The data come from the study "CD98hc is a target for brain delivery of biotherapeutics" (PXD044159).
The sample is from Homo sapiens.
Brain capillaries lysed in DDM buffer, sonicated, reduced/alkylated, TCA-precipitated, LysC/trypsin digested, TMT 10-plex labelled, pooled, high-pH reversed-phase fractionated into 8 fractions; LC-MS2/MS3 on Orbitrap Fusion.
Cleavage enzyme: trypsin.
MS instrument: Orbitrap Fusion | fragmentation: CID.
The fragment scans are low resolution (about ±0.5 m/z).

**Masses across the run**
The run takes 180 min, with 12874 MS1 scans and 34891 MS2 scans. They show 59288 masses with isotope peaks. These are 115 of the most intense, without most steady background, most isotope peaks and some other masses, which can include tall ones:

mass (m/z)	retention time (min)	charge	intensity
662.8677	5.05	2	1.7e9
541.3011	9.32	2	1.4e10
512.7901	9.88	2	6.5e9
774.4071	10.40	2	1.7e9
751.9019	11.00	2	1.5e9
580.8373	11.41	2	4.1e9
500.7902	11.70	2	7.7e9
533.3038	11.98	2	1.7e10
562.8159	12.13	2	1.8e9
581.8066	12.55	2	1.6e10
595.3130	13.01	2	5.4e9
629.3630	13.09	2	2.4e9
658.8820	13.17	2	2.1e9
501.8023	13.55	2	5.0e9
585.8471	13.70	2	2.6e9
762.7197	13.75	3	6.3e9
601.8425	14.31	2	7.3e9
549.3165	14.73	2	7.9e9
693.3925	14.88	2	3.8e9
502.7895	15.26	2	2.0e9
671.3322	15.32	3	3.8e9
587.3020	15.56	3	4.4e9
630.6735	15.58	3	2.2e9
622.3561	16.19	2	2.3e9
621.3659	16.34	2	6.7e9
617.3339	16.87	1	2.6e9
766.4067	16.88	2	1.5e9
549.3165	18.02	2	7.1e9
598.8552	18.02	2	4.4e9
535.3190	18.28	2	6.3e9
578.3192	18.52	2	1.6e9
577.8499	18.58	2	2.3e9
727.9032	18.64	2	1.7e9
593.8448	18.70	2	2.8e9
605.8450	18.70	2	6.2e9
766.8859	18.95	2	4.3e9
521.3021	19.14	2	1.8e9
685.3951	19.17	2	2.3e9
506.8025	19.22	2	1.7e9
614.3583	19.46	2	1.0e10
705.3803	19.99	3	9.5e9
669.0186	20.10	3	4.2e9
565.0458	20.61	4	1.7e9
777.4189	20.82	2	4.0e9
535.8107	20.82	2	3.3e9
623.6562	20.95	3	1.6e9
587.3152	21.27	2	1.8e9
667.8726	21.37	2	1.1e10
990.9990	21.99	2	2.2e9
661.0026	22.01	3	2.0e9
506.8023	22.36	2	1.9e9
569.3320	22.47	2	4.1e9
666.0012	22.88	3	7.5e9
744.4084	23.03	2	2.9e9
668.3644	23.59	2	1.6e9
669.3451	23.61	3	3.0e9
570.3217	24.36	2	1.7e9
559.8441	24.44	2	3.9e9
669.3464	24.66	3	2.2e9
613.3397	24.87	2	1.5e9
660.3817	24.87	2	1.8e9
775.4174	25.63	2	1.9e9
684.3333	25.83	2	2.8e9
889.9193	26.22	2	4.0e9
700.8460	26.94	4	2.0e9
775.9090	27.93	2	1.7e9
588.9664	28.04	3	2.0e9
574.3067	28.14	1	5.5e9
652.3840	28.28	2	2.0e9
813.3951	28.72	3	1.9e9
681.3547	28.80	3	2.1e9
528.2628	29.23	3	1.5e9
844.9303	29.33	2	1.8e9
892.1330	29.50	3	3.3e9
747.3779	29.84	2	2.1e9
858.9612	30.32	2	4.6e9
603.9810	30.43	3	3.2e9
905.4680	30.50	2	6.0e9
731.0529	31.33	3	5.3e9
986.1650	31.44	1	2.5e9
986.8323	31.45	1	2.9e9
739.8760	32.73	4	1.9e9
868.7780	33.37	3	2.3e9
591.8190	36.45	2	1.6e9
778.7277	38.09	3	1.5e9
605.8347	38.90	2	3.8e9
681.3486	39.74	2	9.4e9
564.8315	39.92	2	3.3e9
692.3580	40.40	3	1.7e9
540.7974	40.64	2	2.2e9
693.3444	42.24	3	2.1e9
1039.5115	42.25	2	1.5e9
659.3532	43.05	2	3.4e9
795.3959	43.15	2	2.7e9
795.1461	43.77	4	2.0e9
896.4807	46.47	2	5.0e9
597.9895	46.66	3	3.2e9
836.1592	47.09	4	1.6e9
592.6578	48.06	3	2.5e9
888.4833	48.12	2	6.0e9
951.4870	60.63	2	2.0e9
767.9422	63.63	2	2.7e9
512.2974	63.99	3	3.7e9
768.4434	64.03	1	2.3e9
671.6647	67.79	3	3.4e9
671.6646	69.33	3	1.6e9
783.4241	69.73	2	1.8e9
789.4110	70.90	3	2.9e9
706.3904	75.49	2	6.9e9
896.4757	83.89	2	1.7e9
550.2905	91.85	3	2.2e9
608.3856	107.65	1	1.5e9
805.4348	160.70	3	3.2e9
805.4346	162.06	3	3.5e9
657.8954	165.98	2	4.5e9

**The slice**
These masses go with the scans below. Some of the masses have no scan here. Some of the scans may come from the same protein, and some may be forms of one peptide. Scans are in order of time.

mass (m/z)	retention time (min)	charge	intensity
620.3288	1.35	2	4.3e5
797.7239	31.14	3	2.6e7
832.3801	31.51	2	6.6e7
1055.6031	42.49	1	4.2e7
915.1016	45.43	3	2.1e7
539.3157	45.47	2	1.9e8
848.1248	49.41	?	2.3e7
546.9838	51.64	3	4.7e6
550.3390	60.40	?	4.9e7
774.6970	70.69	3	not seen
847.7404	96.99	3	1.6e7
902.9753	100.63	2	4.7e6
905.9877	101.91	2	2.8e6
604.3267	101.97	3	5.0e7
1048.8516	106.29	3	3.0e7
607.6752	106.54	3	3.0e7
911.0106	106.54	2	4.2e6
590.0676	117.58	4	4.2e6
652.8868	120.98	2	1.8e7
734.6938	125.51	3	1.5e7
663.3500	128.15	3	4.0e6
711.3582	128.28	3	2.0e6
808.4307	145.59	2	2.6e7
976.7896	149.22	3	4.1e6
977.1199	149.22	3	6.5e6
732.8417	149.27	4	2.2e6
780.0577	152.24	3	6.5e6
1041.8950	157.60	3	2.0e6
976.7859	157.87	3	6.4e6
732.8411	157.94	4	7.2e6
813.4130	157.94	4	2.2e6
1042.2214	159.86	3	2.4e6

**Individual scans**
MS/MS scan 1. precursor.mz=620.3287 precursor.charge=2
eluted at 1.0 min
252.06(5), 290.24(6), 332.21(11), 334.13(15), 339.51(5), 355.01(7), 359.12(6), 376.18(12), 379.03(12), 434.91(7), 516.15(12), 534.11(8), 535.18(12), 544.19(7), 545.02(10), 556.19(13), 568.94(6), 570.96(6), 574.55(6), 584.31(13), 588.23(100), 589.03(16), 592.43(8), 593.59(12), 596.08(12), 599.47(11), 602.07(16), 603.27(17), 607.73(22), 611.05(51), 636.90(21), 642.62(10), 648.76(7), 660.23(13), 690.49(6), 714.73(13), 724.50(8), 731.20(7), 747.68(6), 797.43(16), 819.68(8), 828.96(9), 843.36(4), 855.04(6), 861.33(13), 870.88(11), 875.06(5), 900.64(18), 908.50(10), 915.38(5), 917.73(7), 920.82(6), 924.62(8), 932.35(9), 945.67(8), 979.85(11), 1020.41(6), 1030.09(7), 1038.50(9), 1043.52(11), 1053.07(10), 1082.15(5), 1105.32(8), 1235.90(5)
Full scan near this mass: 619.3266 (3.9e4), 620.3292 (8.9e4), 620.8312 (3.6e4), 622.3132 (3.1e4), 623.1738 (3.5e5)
Best hit: IGHAHSGM(ox)GK(tmt) [99%]
From: Synapsin-2 (SYN2, Q92777)
Annotated peaks:
359.12	y1-NH3
376.18	y1
379.03	b4
516.15	b5
535.18	y8²⁺
603.27	b6
611.05	prec-H2O²⁺
660.23	b7
843.36	y6-H2O
861.33	y6
915.38	y7-NH3
932.35	y7

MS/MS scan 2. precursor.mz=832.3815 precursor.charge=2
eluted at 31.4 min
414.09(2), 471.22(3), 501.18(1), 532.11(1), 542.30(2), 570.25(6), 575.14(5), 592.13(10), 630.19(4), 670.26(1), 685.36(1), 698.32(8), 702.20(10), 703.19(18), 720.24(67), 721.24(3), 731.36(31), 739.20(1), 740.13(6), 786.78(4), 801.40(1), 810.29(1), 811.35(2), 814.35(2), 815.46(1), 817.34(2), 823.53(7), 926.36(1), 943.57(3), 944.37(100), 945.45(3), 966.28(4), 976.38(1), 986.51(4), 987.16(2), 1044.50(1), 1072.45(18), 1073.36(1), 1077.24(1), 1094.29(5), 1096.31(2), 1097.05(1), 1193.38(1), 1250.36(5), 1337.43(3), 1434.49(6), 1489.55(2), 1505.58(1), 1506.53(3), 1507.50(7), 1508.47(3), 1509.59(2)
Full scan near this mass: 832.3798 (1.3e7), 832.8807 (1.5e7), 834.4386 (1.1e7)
Best hit: (tmt)-PSGVQMDQPC(cam)C(cam)R [99%]
From: Endophilin-A1 (SH3GL2, Q99962)
Annotated peaks:
471.22	b3
570.25	b4
575.14	y4-NH3
592.13	y4
698.32	b5
702.20	y5-H2O
703.19	y5-NH3
720.24	y5
721.24	y5+i
811.35	b6-H2O
823.53	prec-H2O²⁺
926.36	b7-H2O
944.37	b7
945.45	b7+i
966.28	y7
1072.45	b8
1073.36	b8+i
1094.29	y8
1250.36	y10
1337.43	y11
1489.55	b11

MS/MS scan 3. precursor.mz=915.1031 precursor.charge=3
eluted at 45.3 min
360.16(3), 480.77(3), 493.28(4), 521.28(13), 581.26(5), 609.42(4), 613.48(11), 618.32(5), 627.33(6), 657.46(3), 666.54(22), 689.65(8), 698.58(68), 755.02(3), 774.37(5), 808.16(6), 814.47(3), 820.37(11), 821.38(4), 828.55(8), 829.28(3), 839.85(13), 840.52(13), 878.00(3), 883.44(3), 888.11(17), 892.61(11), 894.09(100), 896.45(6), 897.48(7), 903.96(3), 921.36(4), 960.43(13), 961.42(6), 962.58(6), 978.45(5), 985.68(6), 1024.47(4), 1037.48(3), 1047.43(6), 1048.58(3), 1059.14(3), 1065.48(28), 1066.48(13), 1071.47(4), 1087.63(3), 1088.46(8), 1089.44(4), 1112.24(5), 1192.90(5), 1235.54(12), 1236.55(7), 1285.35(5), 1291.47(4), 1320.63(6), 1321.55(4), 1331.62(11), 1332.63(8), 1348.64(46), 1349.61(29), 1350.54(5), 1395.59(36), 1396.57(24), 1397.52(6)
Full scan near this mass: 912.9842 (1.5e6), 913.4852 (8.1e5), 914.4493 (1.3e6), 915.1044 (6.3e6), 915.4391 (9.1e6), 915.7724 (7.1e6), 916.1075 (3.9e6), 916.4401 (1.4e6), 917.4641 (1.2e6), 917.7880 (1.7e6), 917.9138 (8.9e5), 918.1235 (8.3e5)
Best hit: (tmt)-SGFP(ox)GETGSP(ox)GIP(ox)GHQGEM(ox)GPLGQR [70%]; something else [30%]
From: Collagen alpha-3(IV) chain (COL4A3, Q01955), if the peptide is right
Annotated peaks:
360.16	y3
493.28	a3
521.28	b3
613.48	y11²⁺
627.33	y6
698.58	y13²⁺
755.02	y14²⁺
774.37	y7
820.37	b6
821.38	b6+i
828.55	b15²⁺
839.85	y16²⁺
892.61	b16²⁺
960.43	y9
961.42	y9+i
962.58	y19²⁺
978.45	b8
1037.48	a9
1047.43	b9-H2O
1048.58	b9-H2O+i
1059.14	b19²⁺
1065.48	b9
1066.48	b9+i
1071.47	y10-NH3
1087.63	b20²⁺
1088.46	y10
1089.44	y10+i
1235.54	b11
1236.55	b11+i
1348.64	b12
1349.61	b12+i
1395.59	y13
1396.57	y13+i

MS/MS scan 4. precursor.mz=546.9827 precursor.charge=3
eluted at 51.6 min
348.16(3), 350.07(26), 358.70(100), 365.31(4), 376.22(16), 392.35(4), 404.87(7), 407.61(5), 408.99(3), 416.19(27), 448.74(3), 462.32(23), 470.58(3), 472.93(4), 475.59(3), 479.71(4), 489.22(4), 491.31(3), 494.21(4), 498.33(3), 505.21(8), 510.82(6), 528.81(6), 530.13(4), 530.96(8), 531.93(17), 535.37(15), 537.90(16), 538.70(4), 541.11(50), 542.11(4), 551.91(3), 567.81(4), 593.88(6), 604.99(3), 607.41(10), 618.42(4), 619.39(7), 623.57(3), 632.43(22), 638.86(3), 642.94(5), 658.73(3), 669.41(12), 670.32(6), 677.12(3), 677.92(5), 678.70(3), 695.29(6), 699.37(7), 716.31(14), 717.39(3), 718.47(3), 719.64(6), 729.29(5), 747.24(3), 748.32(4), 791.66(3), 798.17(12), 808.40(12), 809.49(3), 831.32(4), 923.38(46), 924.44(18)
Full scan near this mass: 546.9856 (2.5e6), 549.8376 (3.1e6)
Best hit: RPQVTLLDPNEK(tmt) [99%]
From: NADH-cytochrome b5 reductase 1 (CYB5R1, Q9UHQ9)
Annotated peaks:
348.16	b6²⁺
358.70	y4²⁺
376.22	y1
416.19	y5²⁺
462.32	b8²⁺
505.21	y2
541.11	prec-H2O³⁺
632.43	b11²⁺
695.29	b6
716.31	y4
717.39	y4+i
808.40	b7
809.49	b7+i
831.32	y5
923.38	b8
924.44	b8+i

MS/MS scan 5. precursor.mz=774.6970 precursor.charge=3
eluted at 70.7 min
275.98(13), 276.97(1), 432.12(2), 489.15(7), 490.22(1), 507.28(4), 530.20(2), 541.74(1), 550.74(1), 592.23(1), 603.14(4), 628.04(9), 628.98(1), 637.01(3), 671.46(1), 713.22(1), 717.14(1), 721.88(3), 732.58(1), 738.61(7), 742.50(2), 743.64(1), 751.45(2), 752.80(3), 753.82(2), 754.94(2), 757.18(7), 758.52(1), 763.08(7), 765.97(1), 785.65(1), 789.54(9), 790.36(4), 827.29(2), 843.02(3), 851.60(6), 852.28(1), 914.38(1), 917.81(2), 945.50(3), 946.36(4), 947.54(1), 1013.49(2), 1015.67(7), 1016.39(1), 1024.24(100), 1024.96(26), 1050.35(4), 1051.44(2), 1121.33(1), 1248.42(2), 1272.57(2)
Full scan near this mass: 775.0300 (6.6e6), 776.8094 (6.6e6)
Best hit: (tmt)-AAEGVQEVSTAC(cam)TWNGRPC(cam) [99%]
From: Alpha-1-syntrophin (SNTA1, Q13424)
Annotated peaks:
275.98	y2
432.12	y3
489.15	y4
490.22	y4+i
628.04	b11-H2O²⁺
637.01	b11²⁺
946.36	b16²⁺
1024.24	b17²⁺
1050.35	y8
1051.44	y8+i
1272.57	b11

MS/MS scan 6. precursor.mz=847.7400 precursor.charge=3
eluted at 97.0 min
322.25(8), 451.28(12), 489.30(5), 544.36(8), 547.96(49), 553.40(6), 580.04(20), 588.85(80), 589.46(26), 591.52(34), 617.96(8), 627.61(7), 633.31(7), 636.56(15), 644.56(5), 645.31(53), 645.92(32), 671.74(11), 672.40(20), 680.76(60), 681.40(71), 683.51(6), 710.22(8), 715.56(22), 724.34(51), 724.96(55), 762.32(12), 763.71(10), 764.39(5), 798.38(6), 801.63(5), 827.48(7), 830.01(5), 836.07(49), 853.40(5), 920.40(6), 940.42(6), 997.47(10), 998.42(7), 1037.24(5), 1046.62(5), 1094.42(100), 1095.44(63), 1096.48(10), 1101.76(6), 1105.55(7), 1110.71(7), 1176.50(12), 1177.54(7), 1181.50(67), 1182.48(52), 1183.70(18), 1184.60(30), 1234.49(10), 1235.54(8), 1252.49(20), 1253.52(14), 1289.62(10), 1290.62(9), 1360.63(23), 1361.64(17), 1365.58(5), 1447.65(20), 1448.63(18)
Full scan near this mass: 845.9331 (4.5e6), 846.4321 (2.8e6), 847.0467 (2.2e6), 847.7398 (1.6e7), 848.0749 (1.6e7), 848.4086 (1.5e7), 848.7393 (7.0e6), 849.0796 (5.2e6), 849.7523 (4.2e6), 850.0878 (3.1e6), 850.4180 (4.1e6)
Best hit: (tmt)-TSAGSEGTGQALASPGSC(cam)LEEFR [99%]
From: Collagen alpha-3(IV) chain (COL4A3, Q01955)
Annotated peaks:
322.25	y2
451.28	y3
489.30	b3
547.96	y9²⁺
588.85	b11²⁺
591.52	y10²⁺
633.31	b5
636.56	b12-H2O²⁺
645.31	b12²⁺
671.74	b13-H2O²⁺
680.76	b13²⁺
683.51	y12²⁺
715.56	b14-H2O²⁺
724.34	b14²⁺
762.32	b6
801.63	b16²⁺
836.07	b17-H2O²⁺
853.40	y6
920.40	b8
940.42	y7
997.47	y8
1094.42	y9
1095.44	y9+i
1105.55	b10
1110.71	b21²⁺
1176.50	b11
1177.54	b11+i
1181.50	y10
1182.48	y10+i
1234.49	y11-H2O
1235.54	y11-H2O+i
1252.49	y11
1253.52	y11+i
1289.62	b12
1290.62	b12+i
1360.63	b13
1361.64	b13+i
1365.58	y12
1447.65	b14
1448.63	b14+i

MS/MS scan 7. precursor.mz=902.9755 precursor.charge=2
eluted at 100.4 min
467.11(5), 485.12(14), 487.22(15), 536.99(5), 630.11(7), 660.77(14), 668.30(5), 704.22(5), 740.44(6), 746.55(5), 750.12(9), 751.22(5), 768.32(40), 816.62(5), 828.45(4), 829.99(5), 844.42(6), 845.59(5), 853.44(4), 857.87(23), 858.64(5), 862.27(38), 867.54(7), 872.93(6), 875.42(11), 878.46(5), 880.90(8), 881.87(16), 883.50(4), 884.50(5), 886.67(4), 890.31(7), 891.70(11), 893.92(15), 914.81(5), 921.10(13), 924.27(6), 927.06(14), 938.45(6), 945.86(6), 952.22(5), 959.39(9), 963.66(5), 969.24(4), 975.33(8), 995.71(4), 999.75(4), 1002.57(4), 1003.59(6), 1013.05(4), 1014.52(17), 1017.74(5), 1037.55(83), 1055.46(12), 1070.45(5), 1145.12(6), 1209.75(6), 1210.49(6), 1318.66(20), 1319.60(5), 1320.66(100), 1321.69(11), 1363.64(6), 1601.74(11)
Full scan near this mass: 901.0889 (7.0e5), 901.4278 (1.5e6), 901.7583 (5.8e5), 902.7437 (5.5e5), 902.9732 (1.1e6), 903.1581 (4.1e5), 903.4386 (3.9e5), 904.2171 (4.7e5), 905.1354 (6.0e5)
Best hit: (tmt)-THQATLGNMMDK(tmt) [85%]; something else [15%]
From: Uncharacterized protein C6orf163 (C6orf163, Q5TEZ5)
Annotated peaks:
740.44	a5
768.32	b5
867.54	y5
893.92	prec-H2O²⁺
938.45	b7
1037.55	y7
1209.75	y9
1320.66	y10-NH3
1321.69	y10-NH3+i

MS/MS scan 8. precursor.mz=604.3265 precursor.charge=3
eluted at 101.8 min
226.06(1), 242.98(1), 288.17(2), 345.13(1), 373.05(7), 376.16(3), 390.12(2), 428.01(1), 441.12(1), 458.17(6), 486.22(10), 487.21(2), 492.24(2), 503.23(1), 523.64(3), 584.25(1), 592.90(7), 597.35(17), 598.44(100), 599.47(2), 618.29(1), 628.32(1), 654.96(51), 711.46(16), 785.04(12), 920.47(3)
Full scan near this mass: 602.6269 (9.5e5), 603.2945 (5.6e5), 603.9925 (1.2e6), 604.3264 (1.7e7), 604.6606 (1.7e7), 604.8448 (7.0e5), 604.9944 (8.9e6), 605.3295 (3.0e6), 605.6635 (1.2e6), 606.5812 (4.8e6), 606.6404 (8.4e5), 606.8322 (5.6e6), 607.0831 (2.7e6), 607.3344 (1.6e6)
Best hit: QNFIDPLQNLHDK(tmt) [99%]
From: Endophilin-A1 (SH3GL2, Q99962)
Annotated peaks:
373.05	b3-NH3
376.16	y1
390.12	b3
486.22	b4-NH3
487.21	b4-NH3+i
503.23	b4
523.64	y11³⁺
597.35	y8²⁺
598.44	prec-H2O³⁺
628.32	y3
654.96	y9²⁺
711.46	y10²⁺
785.04	y11²⁺

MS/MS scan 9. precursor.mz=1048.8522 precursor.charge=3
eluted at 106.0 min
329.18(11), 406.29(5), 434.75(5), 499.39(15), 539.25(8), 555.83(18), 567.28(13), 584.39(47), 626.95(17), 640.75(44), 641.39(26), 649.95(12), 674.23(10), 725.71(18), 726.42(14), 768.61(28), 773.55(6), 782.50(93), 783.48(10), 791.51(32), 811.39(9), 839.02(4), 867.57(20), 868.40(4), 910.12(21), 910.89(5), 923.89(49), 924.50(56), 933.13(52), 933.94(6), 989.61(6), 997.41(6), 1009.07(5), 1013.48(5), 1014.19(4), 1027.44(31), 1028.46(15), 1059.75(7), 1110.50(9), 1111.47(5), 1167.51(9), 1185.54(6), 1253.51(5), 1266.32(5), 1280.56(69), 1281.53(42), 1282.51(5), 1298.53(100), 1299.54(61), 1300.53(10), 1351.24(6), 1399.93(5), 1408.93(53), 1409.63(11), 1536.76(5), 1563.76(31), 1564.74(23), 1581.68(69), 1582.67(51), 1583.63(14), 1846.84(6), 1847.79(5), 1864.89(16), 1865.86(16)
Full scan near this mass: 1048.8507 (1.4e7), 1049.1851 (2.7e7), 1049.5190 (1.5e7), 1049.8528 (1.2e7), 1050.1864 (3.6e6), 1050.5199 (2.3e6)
Best hit: (tmt)-GNSGEHGEIGLP(ox)GLP(ox)GLP(ox)GTP(ox)GNEGLDGPR [75%]; something else [25%]
From: Collagen alpha-3(IV) chain (COL4A3, Q01955), if the peptide is right
Annotated peaks:
329.18	y3
406.29	b6²⁺
434.75	b7²⁺
499.39	b8²⁺
539.25	y5-H2O
555.83	b9²⁺
584.39	b10²⁺
640.75	b11²⁺
649.95	y13²⁺
674.23	b5
725.71	b13²⁺ or y15-H2O²⁺
782.50	b14²⁺
791.51	y16²⁺
811.39	b6
923.89	b17²⁺
933.13	y19²⁺
989.61	y20²⁺
997.41	b8
1027.44	y10
1028.46	y10+i
1059.75	b20²⁺
1110.50	b9
1167.51	b10 or y24²⁺
1185.54	y12
1266.32	b24²⁺
1280.56	b11
1281.53	b11+i
1298.53	y13
1299.54	y13+i
1351.24	b26²⁺
1408.93	b27²⁺
1563.76	b14
1564.74	b14+i
1581.68	y16
1582.67	y16+i
1864.89	y19
1865.86	y19+i

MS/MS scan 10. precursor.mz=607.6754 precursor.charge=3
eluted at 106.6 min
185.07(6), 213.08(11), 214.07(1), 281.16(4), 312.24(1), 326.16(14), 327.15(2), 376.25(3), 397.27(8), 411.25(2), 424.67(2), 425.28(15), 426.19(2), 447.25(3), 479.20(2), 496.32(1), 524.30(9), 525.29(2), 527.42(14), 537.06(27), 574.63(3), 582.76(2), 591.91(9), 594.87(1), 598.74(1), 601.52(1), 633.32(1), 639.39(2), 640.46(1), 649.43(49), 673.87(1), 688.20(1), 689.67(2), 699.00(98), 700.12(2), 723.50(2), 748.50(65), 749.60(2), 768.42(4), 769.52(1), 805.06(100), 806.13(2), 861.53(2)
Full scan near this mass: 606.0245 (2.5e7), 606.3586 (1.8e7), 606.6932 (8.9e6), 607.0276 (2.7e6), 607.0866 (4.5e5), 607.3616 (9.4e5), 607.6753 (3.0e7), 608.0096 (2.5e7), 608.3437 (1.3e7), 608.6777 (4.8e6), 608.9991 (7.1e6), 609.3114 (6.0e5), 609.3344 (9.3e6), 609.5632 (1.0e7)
Best hit: VLLVVDEPHADWAK(tmt) [99%]
From: Synapsin-2 (SYN2, Q92777)
Annotated peaks:
185.07	a2
213.08	b2
326.16	b3
376.25	y1
397.27	a4
425.28	b4
426.19	b4+i
447.25	y2
524.30	b5
525.29	b5+i
527.42	y7²⁺
537.06	y12³⁺ or b10²⁺
574.63	y13³⁺
591.91	y8²⁺
649.43	y9²⁺
699.00	y10²⁺
748.50	y11²⁺ or y4
768.42	b7
769.52	b7+i
805.06	y12²⁺
861.53	y13²⁺

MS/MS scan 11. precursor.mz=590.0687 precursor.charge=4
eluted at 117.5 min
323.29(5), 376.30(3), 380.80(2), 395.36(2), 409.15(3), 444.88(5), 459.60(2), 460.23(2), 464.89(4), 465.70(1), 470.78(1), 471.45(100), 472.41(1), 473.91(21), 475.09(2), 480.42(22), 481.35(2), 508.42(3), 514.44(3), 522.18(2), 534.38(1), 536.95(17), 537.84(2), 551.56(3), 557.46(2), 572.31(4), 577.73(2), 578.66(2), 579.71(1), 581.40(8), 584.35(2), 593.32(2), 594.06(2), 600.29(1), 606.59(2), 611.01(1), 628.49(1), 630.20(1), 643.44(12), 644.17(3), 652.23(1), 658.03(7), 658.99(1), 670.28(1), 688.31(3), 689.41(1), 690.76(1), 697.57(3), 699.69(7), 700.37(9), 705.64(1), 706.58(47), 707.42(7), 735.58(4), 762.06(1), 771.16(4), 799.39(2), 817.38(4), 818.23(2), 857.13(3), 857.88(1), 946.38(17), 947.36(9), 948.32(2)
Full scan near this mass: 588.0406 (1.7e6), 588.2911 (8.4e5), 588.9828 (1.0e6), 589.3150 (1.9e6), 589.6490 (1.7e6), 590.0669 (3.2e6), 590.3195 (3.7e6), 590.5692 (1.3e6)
Best hit: GGHFAAFEEPELLAQDIRK(tmt) [99%]
From: Epoxide hydrolase 1 (EPHX1, P07099)
Annotated peaks:
376.30	y1
380.80	y4²⁺
471.45	y10³⁺
473.91	b9²⁺
480.42	y6²⁺
522.18	b10²⁺
536.95	y7²⁺
643.44	b12²⁺
658.03	y9²⁺
688.31	b7
689.41	b7+i
706.58	y10²⁺
735.58	b14²⁺
771.16	y11²⁺
817.38	b8
818.23	b8+i
857.13	b16²⁺
946.38	b9
947.36	b9+i

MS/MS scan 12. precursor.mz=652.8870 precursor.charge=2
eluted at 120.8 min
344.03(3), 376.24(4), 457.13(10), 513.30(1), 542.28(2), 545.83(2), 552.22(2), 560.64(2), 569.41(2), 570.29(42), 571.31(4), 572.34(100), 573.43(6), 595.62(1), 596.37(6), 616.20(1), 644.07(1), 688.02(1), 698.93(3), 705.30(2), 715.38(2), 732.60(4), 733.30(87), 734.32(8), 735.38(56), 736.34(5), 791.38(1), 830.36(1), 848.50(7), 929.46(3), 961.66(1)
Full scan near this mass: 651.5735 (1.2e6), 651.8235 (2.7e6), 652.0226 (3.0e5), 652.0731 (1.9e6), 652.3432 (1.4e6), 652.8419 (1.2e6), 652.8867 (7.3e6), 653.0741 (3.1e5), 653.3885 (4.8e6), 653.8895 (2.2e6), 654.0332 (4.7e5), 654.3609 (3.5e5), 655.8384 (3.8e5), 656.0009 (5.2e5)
Best hit: DVELLYPVK(tmt) [99%]
From: Epoxide hydrolase 1 (EPHX1, P07099)
Annotated peaks:
344.03	b3
376.24	y1
457.13	b4
542.28	a5
552.22	b5-H2O
570.29	b5
571.31	b5+i
572.34	y3
573.43	y3+i
705.30	a6
715.38	b6-H2O
733.30	b6
734.32	b6+i
735.38	y4
736.34	y4+i
830.36	b7
848.50	y5
929.46	b8

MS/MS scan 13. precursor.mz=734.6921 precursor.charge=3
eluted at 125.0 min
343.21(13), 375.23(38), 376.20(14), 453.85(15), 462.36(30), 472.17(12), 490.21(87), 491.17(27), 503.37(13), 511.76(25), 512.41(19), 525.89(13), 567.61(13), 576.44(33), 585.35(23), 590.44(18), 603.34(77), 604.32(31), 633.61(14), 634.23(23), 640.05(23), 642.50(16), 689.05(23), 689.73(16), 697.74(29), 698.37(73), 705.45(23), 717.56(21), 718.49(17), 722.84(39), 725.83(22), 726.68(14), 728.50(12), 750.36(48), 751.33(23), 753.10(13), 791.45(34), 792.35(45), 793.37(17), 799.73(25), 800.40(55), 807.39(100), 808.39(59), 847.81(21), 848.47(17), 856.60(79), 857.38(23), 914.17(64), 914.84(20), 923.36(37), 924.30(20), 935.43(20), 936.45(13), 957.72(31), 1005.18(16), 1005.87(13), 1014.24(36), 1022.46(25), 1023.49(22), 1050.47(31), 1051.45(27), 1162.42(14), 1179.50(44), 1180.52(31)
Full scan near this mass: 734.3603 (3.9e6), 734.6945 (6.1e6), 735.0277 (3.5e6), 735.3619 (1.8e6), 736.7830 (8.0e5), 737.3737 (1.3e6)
Best hit: none found

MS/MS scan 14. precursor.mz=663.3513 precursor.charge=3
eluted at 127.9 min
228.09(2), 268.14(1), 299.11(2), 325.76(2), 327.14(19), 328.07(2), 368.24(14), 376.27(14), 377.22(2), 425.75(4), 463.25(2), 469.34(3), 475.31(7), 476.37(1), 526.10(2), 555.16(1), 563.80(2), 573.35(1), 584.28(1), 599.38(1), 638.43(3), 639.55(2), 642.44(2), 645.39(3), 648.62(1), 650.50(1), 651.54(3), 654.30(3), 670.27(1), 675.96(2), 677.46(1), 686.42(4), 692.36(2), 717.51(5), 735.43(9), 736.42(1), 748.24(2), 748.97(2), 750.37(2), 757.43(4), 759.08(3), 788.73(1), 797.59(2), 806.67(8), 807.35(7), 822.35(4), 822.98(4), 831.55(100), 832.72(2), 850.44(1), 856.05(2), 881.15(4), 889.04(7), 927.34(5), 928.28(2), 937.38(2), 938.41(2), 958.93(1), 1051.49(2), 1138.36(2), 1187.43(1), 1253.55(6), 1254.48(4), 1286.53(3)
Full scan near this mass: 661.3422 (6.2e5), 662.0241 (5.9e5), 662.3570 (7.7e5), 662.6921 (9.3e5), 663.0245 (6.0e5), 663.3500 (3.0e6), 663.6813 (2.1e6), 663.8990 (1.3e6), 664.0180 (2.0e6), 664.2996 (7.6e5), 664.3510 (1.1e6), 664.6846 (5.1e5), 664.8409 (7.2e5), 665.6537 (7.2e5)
Best hit: NLVPMDPNGLSDPYVK(tmt) [99%]
From: Protein kinase C beta type (PRKCB, P05771)
Annotated peaks:
228.09	b2
327.14	b3
368.24	y4²⁺
376.27	y1
377.22	y1+i
425.75	y5²⁺
469.34	y6²⁺
475.31	y2
476.37	y2+i
638.43	y3
639.55	y3+i
735.43	y4
736.42	y4+i
757.43	b14²⁺
822.35	y13-H2O²⁺
831.55	y13²⁺
881.15	y14²⁺
1051.49	b10
1253.55	b12
1254.48	b12+i

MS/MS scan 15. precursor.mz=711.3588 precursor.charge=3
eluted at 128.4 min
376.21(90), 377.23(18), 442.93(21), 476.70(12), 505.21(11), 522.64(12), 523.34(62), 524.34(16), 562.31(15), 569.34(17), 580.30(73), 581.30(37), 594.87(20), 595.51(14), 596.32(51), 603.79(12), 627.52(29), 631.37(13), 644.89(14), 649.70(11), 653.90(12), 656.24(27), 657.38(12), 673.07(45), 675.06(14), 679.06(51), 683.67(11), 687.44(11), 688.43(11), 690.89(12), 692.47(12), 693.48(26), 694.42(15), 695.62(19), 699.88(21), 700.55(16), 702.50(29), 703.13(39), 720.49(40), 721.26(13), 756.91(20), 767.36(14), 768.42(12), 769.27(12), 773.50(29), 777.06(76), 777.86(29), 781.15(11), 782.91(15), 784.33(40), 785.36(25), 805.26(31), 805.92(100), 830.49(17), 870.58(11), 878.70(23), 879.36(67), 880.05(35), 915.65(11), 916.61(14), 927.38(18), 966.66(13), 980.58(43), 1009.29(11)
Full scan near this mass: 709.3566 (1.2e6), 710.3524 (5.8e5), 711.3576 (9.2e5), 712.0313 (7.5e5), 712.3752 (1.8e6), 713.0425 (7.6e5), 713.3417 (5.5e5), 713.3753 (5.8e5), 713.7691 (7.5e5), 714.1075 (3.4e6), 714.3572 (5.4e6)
Best hit: (tmt)-YDFEPENEGELGFK(tmt) [99%]
From: Endophilin-A1 (SH3GL2, Q99962)
Annotated peaks:
376.21	y1
377.23	y1+i
505.21	y7²⁺ or y2-H2O
523.34	y2
524.34	y2+i
580.30	y3
581.30	y3+i
627.52	b8²⁺
675.06	y10²⁺
693.48	y4
694.42	y4+i
720.49	b10²⁺
777.06	b11²⁺
784.33	b4
785.36	b4+i
805.26	b12²⁺
870.58	y13²⁺
879.36	y6 or b13²⁺

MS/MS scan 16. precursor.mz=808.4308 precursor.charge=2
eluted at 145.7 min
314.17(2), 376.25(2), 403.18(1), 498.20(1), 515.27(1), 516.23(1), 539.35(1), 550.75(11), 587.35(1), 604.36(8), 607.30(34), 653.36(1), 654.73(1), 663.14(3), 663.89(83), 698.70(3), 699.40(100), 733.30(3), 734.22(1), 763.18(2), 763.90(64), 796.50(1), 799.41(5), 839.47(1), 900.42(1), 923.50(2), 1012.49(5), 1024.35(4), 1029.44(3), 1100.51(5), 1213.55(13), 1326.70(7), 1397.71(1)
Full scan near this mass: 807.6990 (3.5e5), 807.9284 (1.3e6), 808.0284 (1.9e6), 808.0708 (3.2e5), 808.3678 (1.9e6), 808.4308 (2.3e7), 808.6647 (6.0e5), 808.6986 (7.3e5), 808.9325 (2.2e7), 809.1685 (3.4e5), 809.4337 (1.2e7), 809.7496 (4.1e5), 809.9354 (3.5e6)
Best hit: (tmt)-GPGYPQAEALLAEA [90%]
From: Endophilin-A1 (SH3GL2, Q99962)
Annotated peaks:
403.18	y4
550.75	b9²⁺
604.36	b4
799.41	prec-H2O²⁺
900.42	b7
1029.44	b8
1100.51	b9
1213.55	b10
1326.70	b11
1397.71	b12

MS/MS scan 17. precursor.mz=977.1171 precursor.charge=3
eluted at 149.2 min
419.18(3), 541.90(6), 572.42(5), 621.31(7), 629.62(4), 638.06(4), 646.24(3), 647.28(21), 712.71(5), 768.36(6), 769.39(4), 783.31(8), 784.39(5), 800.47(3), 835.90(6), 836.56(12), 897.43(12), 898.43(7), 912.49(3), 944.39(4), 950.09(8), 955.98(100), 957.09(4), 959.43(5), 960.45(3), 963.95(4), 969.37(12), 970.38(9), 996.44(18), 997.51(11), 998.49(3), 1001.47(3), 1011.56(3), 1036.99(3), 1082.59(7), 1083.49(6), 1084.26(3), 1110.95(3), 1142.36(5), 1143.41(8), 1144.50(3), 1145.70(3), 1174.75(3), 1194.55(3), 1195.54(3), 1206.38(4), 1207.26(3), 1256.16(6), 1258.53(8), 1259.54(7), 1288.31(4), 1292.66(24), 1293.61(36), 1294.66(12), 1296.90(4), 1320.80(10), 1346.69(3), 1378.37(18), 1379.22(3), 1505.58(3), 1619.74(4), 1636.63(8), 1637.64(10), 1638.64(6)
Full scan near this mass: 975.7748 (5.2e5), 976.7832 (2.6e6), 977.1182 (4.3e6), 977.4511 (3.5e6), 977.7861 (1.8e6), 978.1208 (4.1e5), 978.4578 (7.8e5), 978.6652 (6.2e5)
Best hit: (tmt)-DYIFEVM(ox)DC(cam)SMPLIGEHQVEDR picked at isotope +1 [40%]; something else [60%]
From: Synapsin-2 (SYN2, Q92777), if the peptide is right
Annotated peaks:
419.18	y3
541.90	y9²⁺
621.31	b3
646.24	y5
647.28	y11²⁺
768.36	b4
769.39	b4+i
783.31	y6
784.39	y6+i
835.90	y14²⁺
897.43	b5
898.43	b5+i
912.49	y7
969.37	y8
970.38	y8+i
996.44	b6
997.51	b6+i
1082.59	y9
1083.49	y9+i
1143.41	b7
1144.50	b7+i
1195.54	y10
1258.53	b8
1259.54	b8+i
1292.66	y11 or y21²⁺
1505.58	b10
1636.63	b11
1637.64	b11+i

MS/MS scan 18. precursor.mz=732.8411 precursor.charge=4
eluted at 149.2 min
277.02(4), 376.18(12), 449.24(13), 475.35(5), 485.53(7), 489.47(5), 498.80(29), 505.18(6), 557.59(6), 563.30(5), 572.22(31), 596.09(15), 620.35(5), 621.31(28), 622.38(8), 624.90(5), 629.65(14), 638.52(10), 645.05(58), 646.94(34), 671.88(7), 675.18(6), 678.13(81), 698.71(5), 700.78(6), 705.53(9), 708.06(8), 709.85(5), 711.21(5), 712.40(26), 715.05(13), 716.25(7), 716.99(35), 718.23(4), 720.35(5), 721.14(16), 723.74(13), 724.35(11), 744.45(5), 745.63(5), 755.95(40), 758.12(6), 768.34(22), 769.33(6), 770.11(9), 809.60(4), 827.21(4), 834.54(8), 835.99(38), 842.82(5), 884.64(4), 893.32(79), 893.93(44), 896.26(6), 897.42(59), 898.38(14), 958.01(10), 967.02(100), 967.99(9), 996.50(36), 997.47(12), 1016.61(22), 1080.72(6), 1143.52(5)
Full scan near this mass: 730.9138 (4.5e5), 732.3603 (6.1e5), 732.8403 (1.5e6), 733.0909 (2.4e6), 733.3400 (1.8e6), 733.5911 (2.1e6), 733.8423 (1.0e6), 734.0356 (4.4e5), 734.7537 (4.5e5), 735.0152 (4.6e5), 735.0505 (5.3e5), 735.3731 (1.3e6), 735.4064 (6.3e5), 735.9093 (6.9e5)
Best hit: (tmt)-DYIFEVM(ox)DC(cam)SMPLIGEHQVEDR [90%]
From: Synapsin-2 (SYN2, Q92777)
Annotated peaks:
449.24	b5²⁺
596.09	y15³⁺
621.31	b3
622.38	b3+i
645.05	y16³⁺
646.94	y11²⁺
678.13	y17³⁺
712.40	y12²⁺
721.14	y18³⁺
755.95	y13²⁺
768.34	b4
769.33	b4+i
770.11	y19³⁺
835.99	y14²⁺
893.32	y15²⁺
897.42	b5
898.38	b5+i
958.01	y16-H2O²⁺
967.02	y16²⁺
996.50	b6
997.47	b6+i
1016.61	y17²⁺
1143.52	b7

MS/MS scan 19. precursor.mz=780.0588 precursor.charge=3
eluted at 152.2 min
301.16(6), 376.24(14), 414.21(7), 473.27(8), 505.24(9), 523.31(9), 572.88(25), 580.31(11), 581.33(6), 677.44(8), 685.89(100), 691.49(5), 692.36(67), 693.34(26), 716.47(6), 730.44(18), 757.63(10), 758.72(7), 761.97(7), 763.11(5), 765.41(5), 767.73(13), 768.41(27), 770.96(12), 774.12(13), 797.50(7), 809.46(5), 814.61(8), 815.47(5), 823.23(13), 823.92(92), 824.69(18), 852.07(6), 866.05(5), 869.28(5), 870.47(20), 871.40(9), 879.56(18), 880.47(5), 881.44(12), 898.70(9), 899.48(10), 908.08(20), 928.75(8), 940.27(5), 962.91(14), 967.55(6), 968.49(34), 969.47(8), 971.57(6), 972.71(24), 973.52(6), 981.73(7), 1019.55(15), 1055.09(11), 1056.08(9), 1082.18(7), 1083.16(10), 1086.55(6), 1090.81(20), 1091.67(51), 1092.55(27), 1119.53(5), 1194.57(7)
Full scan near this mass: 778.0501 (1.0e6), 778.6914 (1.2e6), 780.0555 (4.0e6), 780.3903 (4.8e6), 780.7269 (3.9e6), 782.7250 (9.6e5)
Best hit: no reliable match

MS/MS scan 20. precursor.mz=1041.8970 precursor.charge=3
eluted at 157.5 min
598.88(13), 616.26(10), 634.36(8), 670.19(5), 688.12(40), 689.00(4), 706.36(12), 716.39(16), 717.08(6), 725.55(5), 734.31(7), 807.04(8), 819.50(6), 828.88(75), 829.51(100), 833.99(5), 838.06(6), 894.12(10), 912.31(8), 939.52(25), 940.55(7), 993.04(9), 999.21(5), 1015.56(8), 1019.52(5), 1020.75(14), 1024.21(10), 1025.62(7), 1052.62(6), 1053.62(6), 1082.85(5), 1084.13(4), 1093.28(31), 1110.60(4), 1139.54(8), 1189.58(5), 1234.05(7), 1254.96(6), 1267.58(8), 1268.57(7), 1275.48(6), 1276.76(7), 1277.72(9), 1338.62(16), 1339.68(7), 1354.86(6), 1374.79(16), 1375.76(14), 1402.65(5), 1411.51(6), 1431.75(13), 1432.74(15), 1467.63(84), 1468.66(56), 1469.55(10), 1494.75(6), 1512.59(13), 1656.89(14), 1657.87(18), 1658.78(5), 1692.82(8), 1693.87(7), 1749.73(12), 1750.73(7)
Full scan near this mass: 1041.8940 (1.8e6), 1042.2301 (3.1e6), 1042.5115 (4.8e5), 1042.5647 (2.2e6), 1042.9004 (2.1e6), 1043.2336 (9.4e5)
Best hit: (tmt)-EQEPAQLNGAAEPGAGPPQLPEALLLQR [90%]
From: Alpha-1-syntrophin (SNTA1, Q13424)
Annotated peaks:
598.88	b9²⁺
616.26	b3
688.12	y12²⁺
716.39	y13²⁺
828.88	y16²⁺
838.06	b15-H2O²⁺
912.31	b6
939.52	y8
940.55	y8+i
993.04	y20²⁺
1025.62	b7
1052.62	y9
1084.13	b20-H2O²⁺
1093.28	b20²⁺
1139.54	b8
1267.58	b10
1268.57	b10+i
1277.72	y11
1338.62	b11
1339.68	b11+i
1354.86	b25²⁺
1374.79	y12
1375.76	y12+i
1431.75	y13
1467.63	b12
1468.66	b12+i
1656.89	y16
1657.87	y16+i
1692.82	b15
1693.87	b15+i
1749.73	b16
1750.73	b16+i

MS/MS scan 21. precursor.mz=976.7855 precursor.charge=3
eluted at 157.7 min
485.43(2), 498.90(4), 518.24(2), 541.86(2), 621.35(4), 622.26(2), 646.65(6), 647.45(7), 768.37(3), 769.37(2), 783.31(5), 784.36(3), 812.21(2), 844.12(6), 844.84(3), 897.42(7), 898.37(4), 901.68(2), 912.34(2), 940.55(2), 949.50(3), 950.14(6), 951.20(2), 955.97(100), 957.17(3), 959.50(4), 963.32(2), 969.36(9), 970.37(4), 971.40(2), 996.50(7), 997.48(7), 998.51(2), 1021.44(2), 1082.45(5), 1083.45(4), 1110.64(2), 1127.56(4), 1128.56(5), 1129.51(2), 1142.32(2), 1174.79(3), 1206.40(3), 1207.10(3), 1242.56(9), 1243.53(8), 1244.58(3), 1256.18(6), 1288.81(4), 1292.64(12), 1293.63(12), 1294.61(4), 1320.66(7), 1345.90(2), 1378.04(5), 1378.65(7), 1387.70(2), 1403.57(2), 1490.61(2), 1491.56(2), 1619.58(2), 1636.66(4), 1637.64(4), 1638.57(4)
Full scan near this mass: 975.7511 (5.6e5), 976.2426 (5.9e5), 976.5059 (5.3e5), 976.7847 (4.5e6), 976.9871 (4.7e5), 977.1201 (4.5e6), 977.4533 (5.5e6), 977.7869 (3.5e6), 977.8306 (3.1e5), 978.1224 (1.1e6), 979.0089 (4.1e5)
Same neutral mass as scan 18, at another charge, but 8 min later. A modification may sit on another residue here, which would move the fragments between the two sites. Shared peaks include that scan's b3, b4, b5 and b6.
Best hit: (tmt)-DYIFEVMDC(cam)SM(ox)PLIGEHQVEDR [99%]
From: Synapsin-2 (SYN2, Q92777)
Annotated peaks:
518.24	y4
621.35	b3
622.26	b3+i
768.37	b4
783.31	y6
784.36	y6+i
897.42	b5
898.37	b5+i
912.34	y7
969.36	y8
970.37	y8+i
996.50	b6
1082.45	y9
1083.45	y9+i
1127.56	b7
1242.56	b8
1243.53	b8+i
1292.64	y11
1636.66	b11
1637.64	b11+i

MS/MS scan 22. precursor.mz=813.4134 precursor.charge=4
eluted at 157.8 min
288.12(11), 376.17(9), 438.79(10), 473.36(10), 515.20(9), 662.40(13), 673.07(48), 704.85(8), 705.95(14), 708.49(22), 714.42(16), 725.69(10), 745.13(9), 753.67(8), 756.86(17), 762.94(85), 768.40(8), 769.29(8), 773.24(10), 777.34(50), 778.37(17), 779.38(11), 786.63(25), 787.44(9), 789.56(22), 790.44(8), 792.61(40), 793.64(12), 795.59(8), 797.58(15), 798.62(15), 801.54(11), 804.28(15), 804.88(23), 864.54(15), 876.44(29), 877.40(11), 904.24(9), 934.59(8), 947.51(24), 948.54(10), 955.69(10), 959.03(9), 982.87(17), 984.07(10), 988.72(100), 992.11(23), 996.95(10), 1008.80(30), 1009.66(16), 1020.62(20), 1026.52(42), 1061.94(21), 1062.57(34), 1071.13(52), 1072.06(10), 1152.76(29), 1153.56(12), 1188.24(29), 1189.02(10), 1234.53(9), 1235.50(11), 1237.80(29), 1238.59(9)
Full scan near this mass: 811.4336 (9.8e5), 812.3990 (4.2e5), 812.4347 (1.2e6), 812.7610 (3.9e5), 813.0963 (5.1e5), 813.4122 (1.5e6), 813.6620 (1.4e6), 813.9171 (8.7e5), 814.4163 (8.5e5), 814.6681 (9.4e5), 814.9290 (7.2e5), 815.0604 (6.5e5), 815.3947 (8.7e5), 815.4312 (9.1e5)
Best hit: (tmt)-VEQAEFSELNLVAHADGTYAVDM(ox)QVLR [90%]
From: Synapsin-2 (SYN2, Q92777)
Annotated peaks:
288.12	y2
438.79	y7²⁺
515.20	y4
662.40	y5
768.40	b5-H2O
777.34	y6
778.37	y6+i
876.44	y7
877.40	y7+i
934.59	b15²⁺
947.51	y8
948.54	y8+i
992.11	b16²⁺
1020.62	b7 or b17²⁺
1071.13	b18²⁺
1152.76	b19²⁺
1188.24	b20²⁺
1237.80	b21²⁺

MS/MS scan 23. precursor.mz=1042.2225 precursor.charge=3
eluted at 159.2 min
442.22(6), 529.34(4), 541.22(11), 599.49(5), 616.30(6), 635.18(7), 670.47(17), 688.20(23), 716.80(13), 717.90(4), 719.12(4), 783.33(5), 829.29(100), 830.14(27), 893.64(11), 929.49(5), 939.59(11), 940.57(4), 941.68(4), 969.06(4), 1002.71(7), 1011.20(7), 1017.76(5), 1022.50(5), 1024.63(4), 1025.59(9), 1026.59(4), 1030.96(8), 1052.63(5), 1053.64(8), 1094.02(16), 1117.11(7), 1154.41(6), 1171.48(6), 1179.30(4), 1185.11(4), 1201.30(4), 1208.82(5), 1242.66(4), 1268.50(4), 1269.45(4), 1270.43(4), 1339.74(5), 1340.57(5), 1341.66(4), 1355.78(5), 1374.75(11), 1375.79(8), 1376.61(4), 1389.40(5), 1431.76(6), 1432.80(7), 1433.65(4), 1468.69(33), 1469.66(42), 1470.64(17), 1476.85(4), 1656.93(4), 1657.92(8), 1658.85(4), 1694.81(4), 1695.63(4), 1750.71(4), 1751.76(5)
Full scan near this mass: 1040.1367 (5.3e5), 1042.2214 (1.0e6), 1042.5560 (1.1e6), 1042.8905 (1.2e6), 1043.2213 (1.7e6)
Relative to scan 20, this peptide measures about 0.98 Da heavier. Recurring here: that scan's y8, y9, y12, y12²⁺, y13, y13²⁺, y16 and y16²⁺.
Best hit: (tmt)-EQEPAQLN(deam)GAAEPGAGPPQLPEALLLQR [80%]; (tmt)-EQEPAQ(deam)LNGAAEPGAGPPQLPEALLLQR [10%]; something else [10%]
From: Alpha-1-syntrophin (SNTA1, Q13424)
Annotated peaks under the best match:
529.34	y4
616.30	b3
670.47	b11²⁺
688.20	y12²⁺
716.80	y13²⁺
829.29	y16²⁺
893.64	y17²⁺
939.59	y8
940.57	y8+i
1025.59	b7
1026.59	b7+i
1052.63	y9
1094.02	b20²⁺
1268.50	b10
1339.74	b11
1340.57	b11+i
1374.75	y12
1375.79	y12+i
1431.76	y13
1432.80	y13+i
1468.69	b12
1656.93	y16
1750.71	b16
1751.76	b16+i

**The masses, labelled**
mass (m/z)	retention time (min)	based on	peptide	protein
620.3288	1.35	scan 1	IGHAHSGM(ox)GK(tmt)	SYN2
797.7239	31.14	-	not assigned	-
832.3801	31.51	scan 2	(tmt)-PSGVQMDQPC(cam)C(cam)R	SH3GL2
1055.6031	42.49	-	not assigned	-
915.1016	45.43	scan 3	(tmt)-SGFP(ox)GETGSP(ox)GIP(ox)GHQGEM(ox)GPLGQR (uncertain)	COL4A3, if the peptide is right
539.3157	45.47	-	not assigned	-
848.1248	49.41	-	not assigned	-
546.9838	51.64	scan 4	RPQVTLLDPNEK(tmt)	CYB5R1
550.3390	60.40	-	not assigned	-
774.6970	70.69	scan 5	(tmt)-AAEGVQEVSTAC(cam)TWNGRPC(cam)	SNTA1
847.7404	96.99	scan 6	(tmt)-TSAGSEGTGQALASPGSC(cam)LEEFR	COL4A3
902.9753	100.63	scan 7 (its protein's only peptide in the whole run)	(tmt)-THQATLGNMMDK(tmt)	C6orf163 (rests on one peptide)
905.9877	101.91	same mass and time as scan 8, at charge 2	QNFIDPLQNLHDK(tmt)	SH3GL2
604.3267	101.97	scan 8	QNFIDPLQNLHDK(tmt)	SH3GL2
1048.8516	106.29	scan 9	(tmt)-GNSGEHGEIGLP(ox)GLP(ox)GLP(ox)GTP(ox)GNEGLDGPR (uncertain)	COL4A3, if the peptide is right
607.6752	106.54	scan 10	VLLVVDEPHADWAK(tmt)	SYN2
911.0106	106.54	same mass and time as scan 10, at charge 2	VLLVVDEPHADWAK(tmt)	SYN2
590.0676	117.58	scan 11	GGHFAAFEEPELLAQDIRK(tmt)	EPHX1
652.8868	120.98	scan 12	DVELLYPVK(tmt)	EPHX1
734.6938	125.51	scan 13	not assigned	-
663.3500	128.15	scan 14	NLVPMDPNGLSDPYVK(tmt)	PRKCB
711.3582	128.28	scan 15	(tmt)-YDFEPENEGELGFK(tmt)	SH3GL2
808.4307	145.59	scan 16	(tmt)-GPGYPQAEALLAEA	SH3GL2
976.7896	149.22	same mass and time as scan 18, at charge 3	(tmt)-DYIFEVM(ox)DC(cam)SMPLIGEHQVEDR	SYN2
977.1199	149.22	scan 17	(tmt)-DYIFEVM(ox)DC(cam)SMPLIGEHQVEDR picked at isotope +1 (only a guess)	SYN2, if the peptide is right
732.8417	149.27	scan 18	(tmt)-DYIFEVM(ox)DC(cam)SMPLIGEHQVEDR	SYN2
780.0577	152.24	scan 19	not assigned	-
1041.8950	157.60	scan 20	(tmt)-EQEPAQLNGAAEPGAGPPQLPEALLLQR	SNTA1
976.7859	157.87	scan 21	(tmt)-DYIFEVMDC(cam)SM(ox)PLIGEHQVEDR	SYN2
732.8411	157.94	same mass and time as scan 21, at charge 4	(tmt)-DYIFEVMDC(cam)SM(ox)PLIGEHQVEDR	SYN2
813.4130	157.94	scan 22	(tmt)-VEQAEFSELNLVAHADGTYAVDM(ox)QVLR	SYN2
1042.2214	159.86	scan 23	(tmt)-EQEPAQLN(deam)GAAEPGAGPPQLPEALLLQR (site uncertain)	SNTA1

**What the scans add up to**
- Scans 1, 10, 18, 21 and 22: 4 peptides of Synapsin-2 (SYN2, Q92777). These scans cover residues 115-128, 143-169, 270-279 and 382-403 of its 582 residues. Scan 17 may belong here too.
- Scans 2, 8, 15 and 16: 4 peptides of Endophilin-A1 (SH3GL2, Q99962). These scans cover residues 83-96, 137-149, 285-296 and 299-312 of its 352 residues.
- Scans 5, 20 and 23: 2 peptides of Alpha-1-syntrophin (SNTA1, Q13424). These scans cover residues 58-85 and 403-421 of its 505 residues.
- Scans 11 and 12: 2 peptides of Epoxide hydrolase 1 (EPHX1, P07099). These scans cover residues 278-286 and 429-447 of its 455 residues.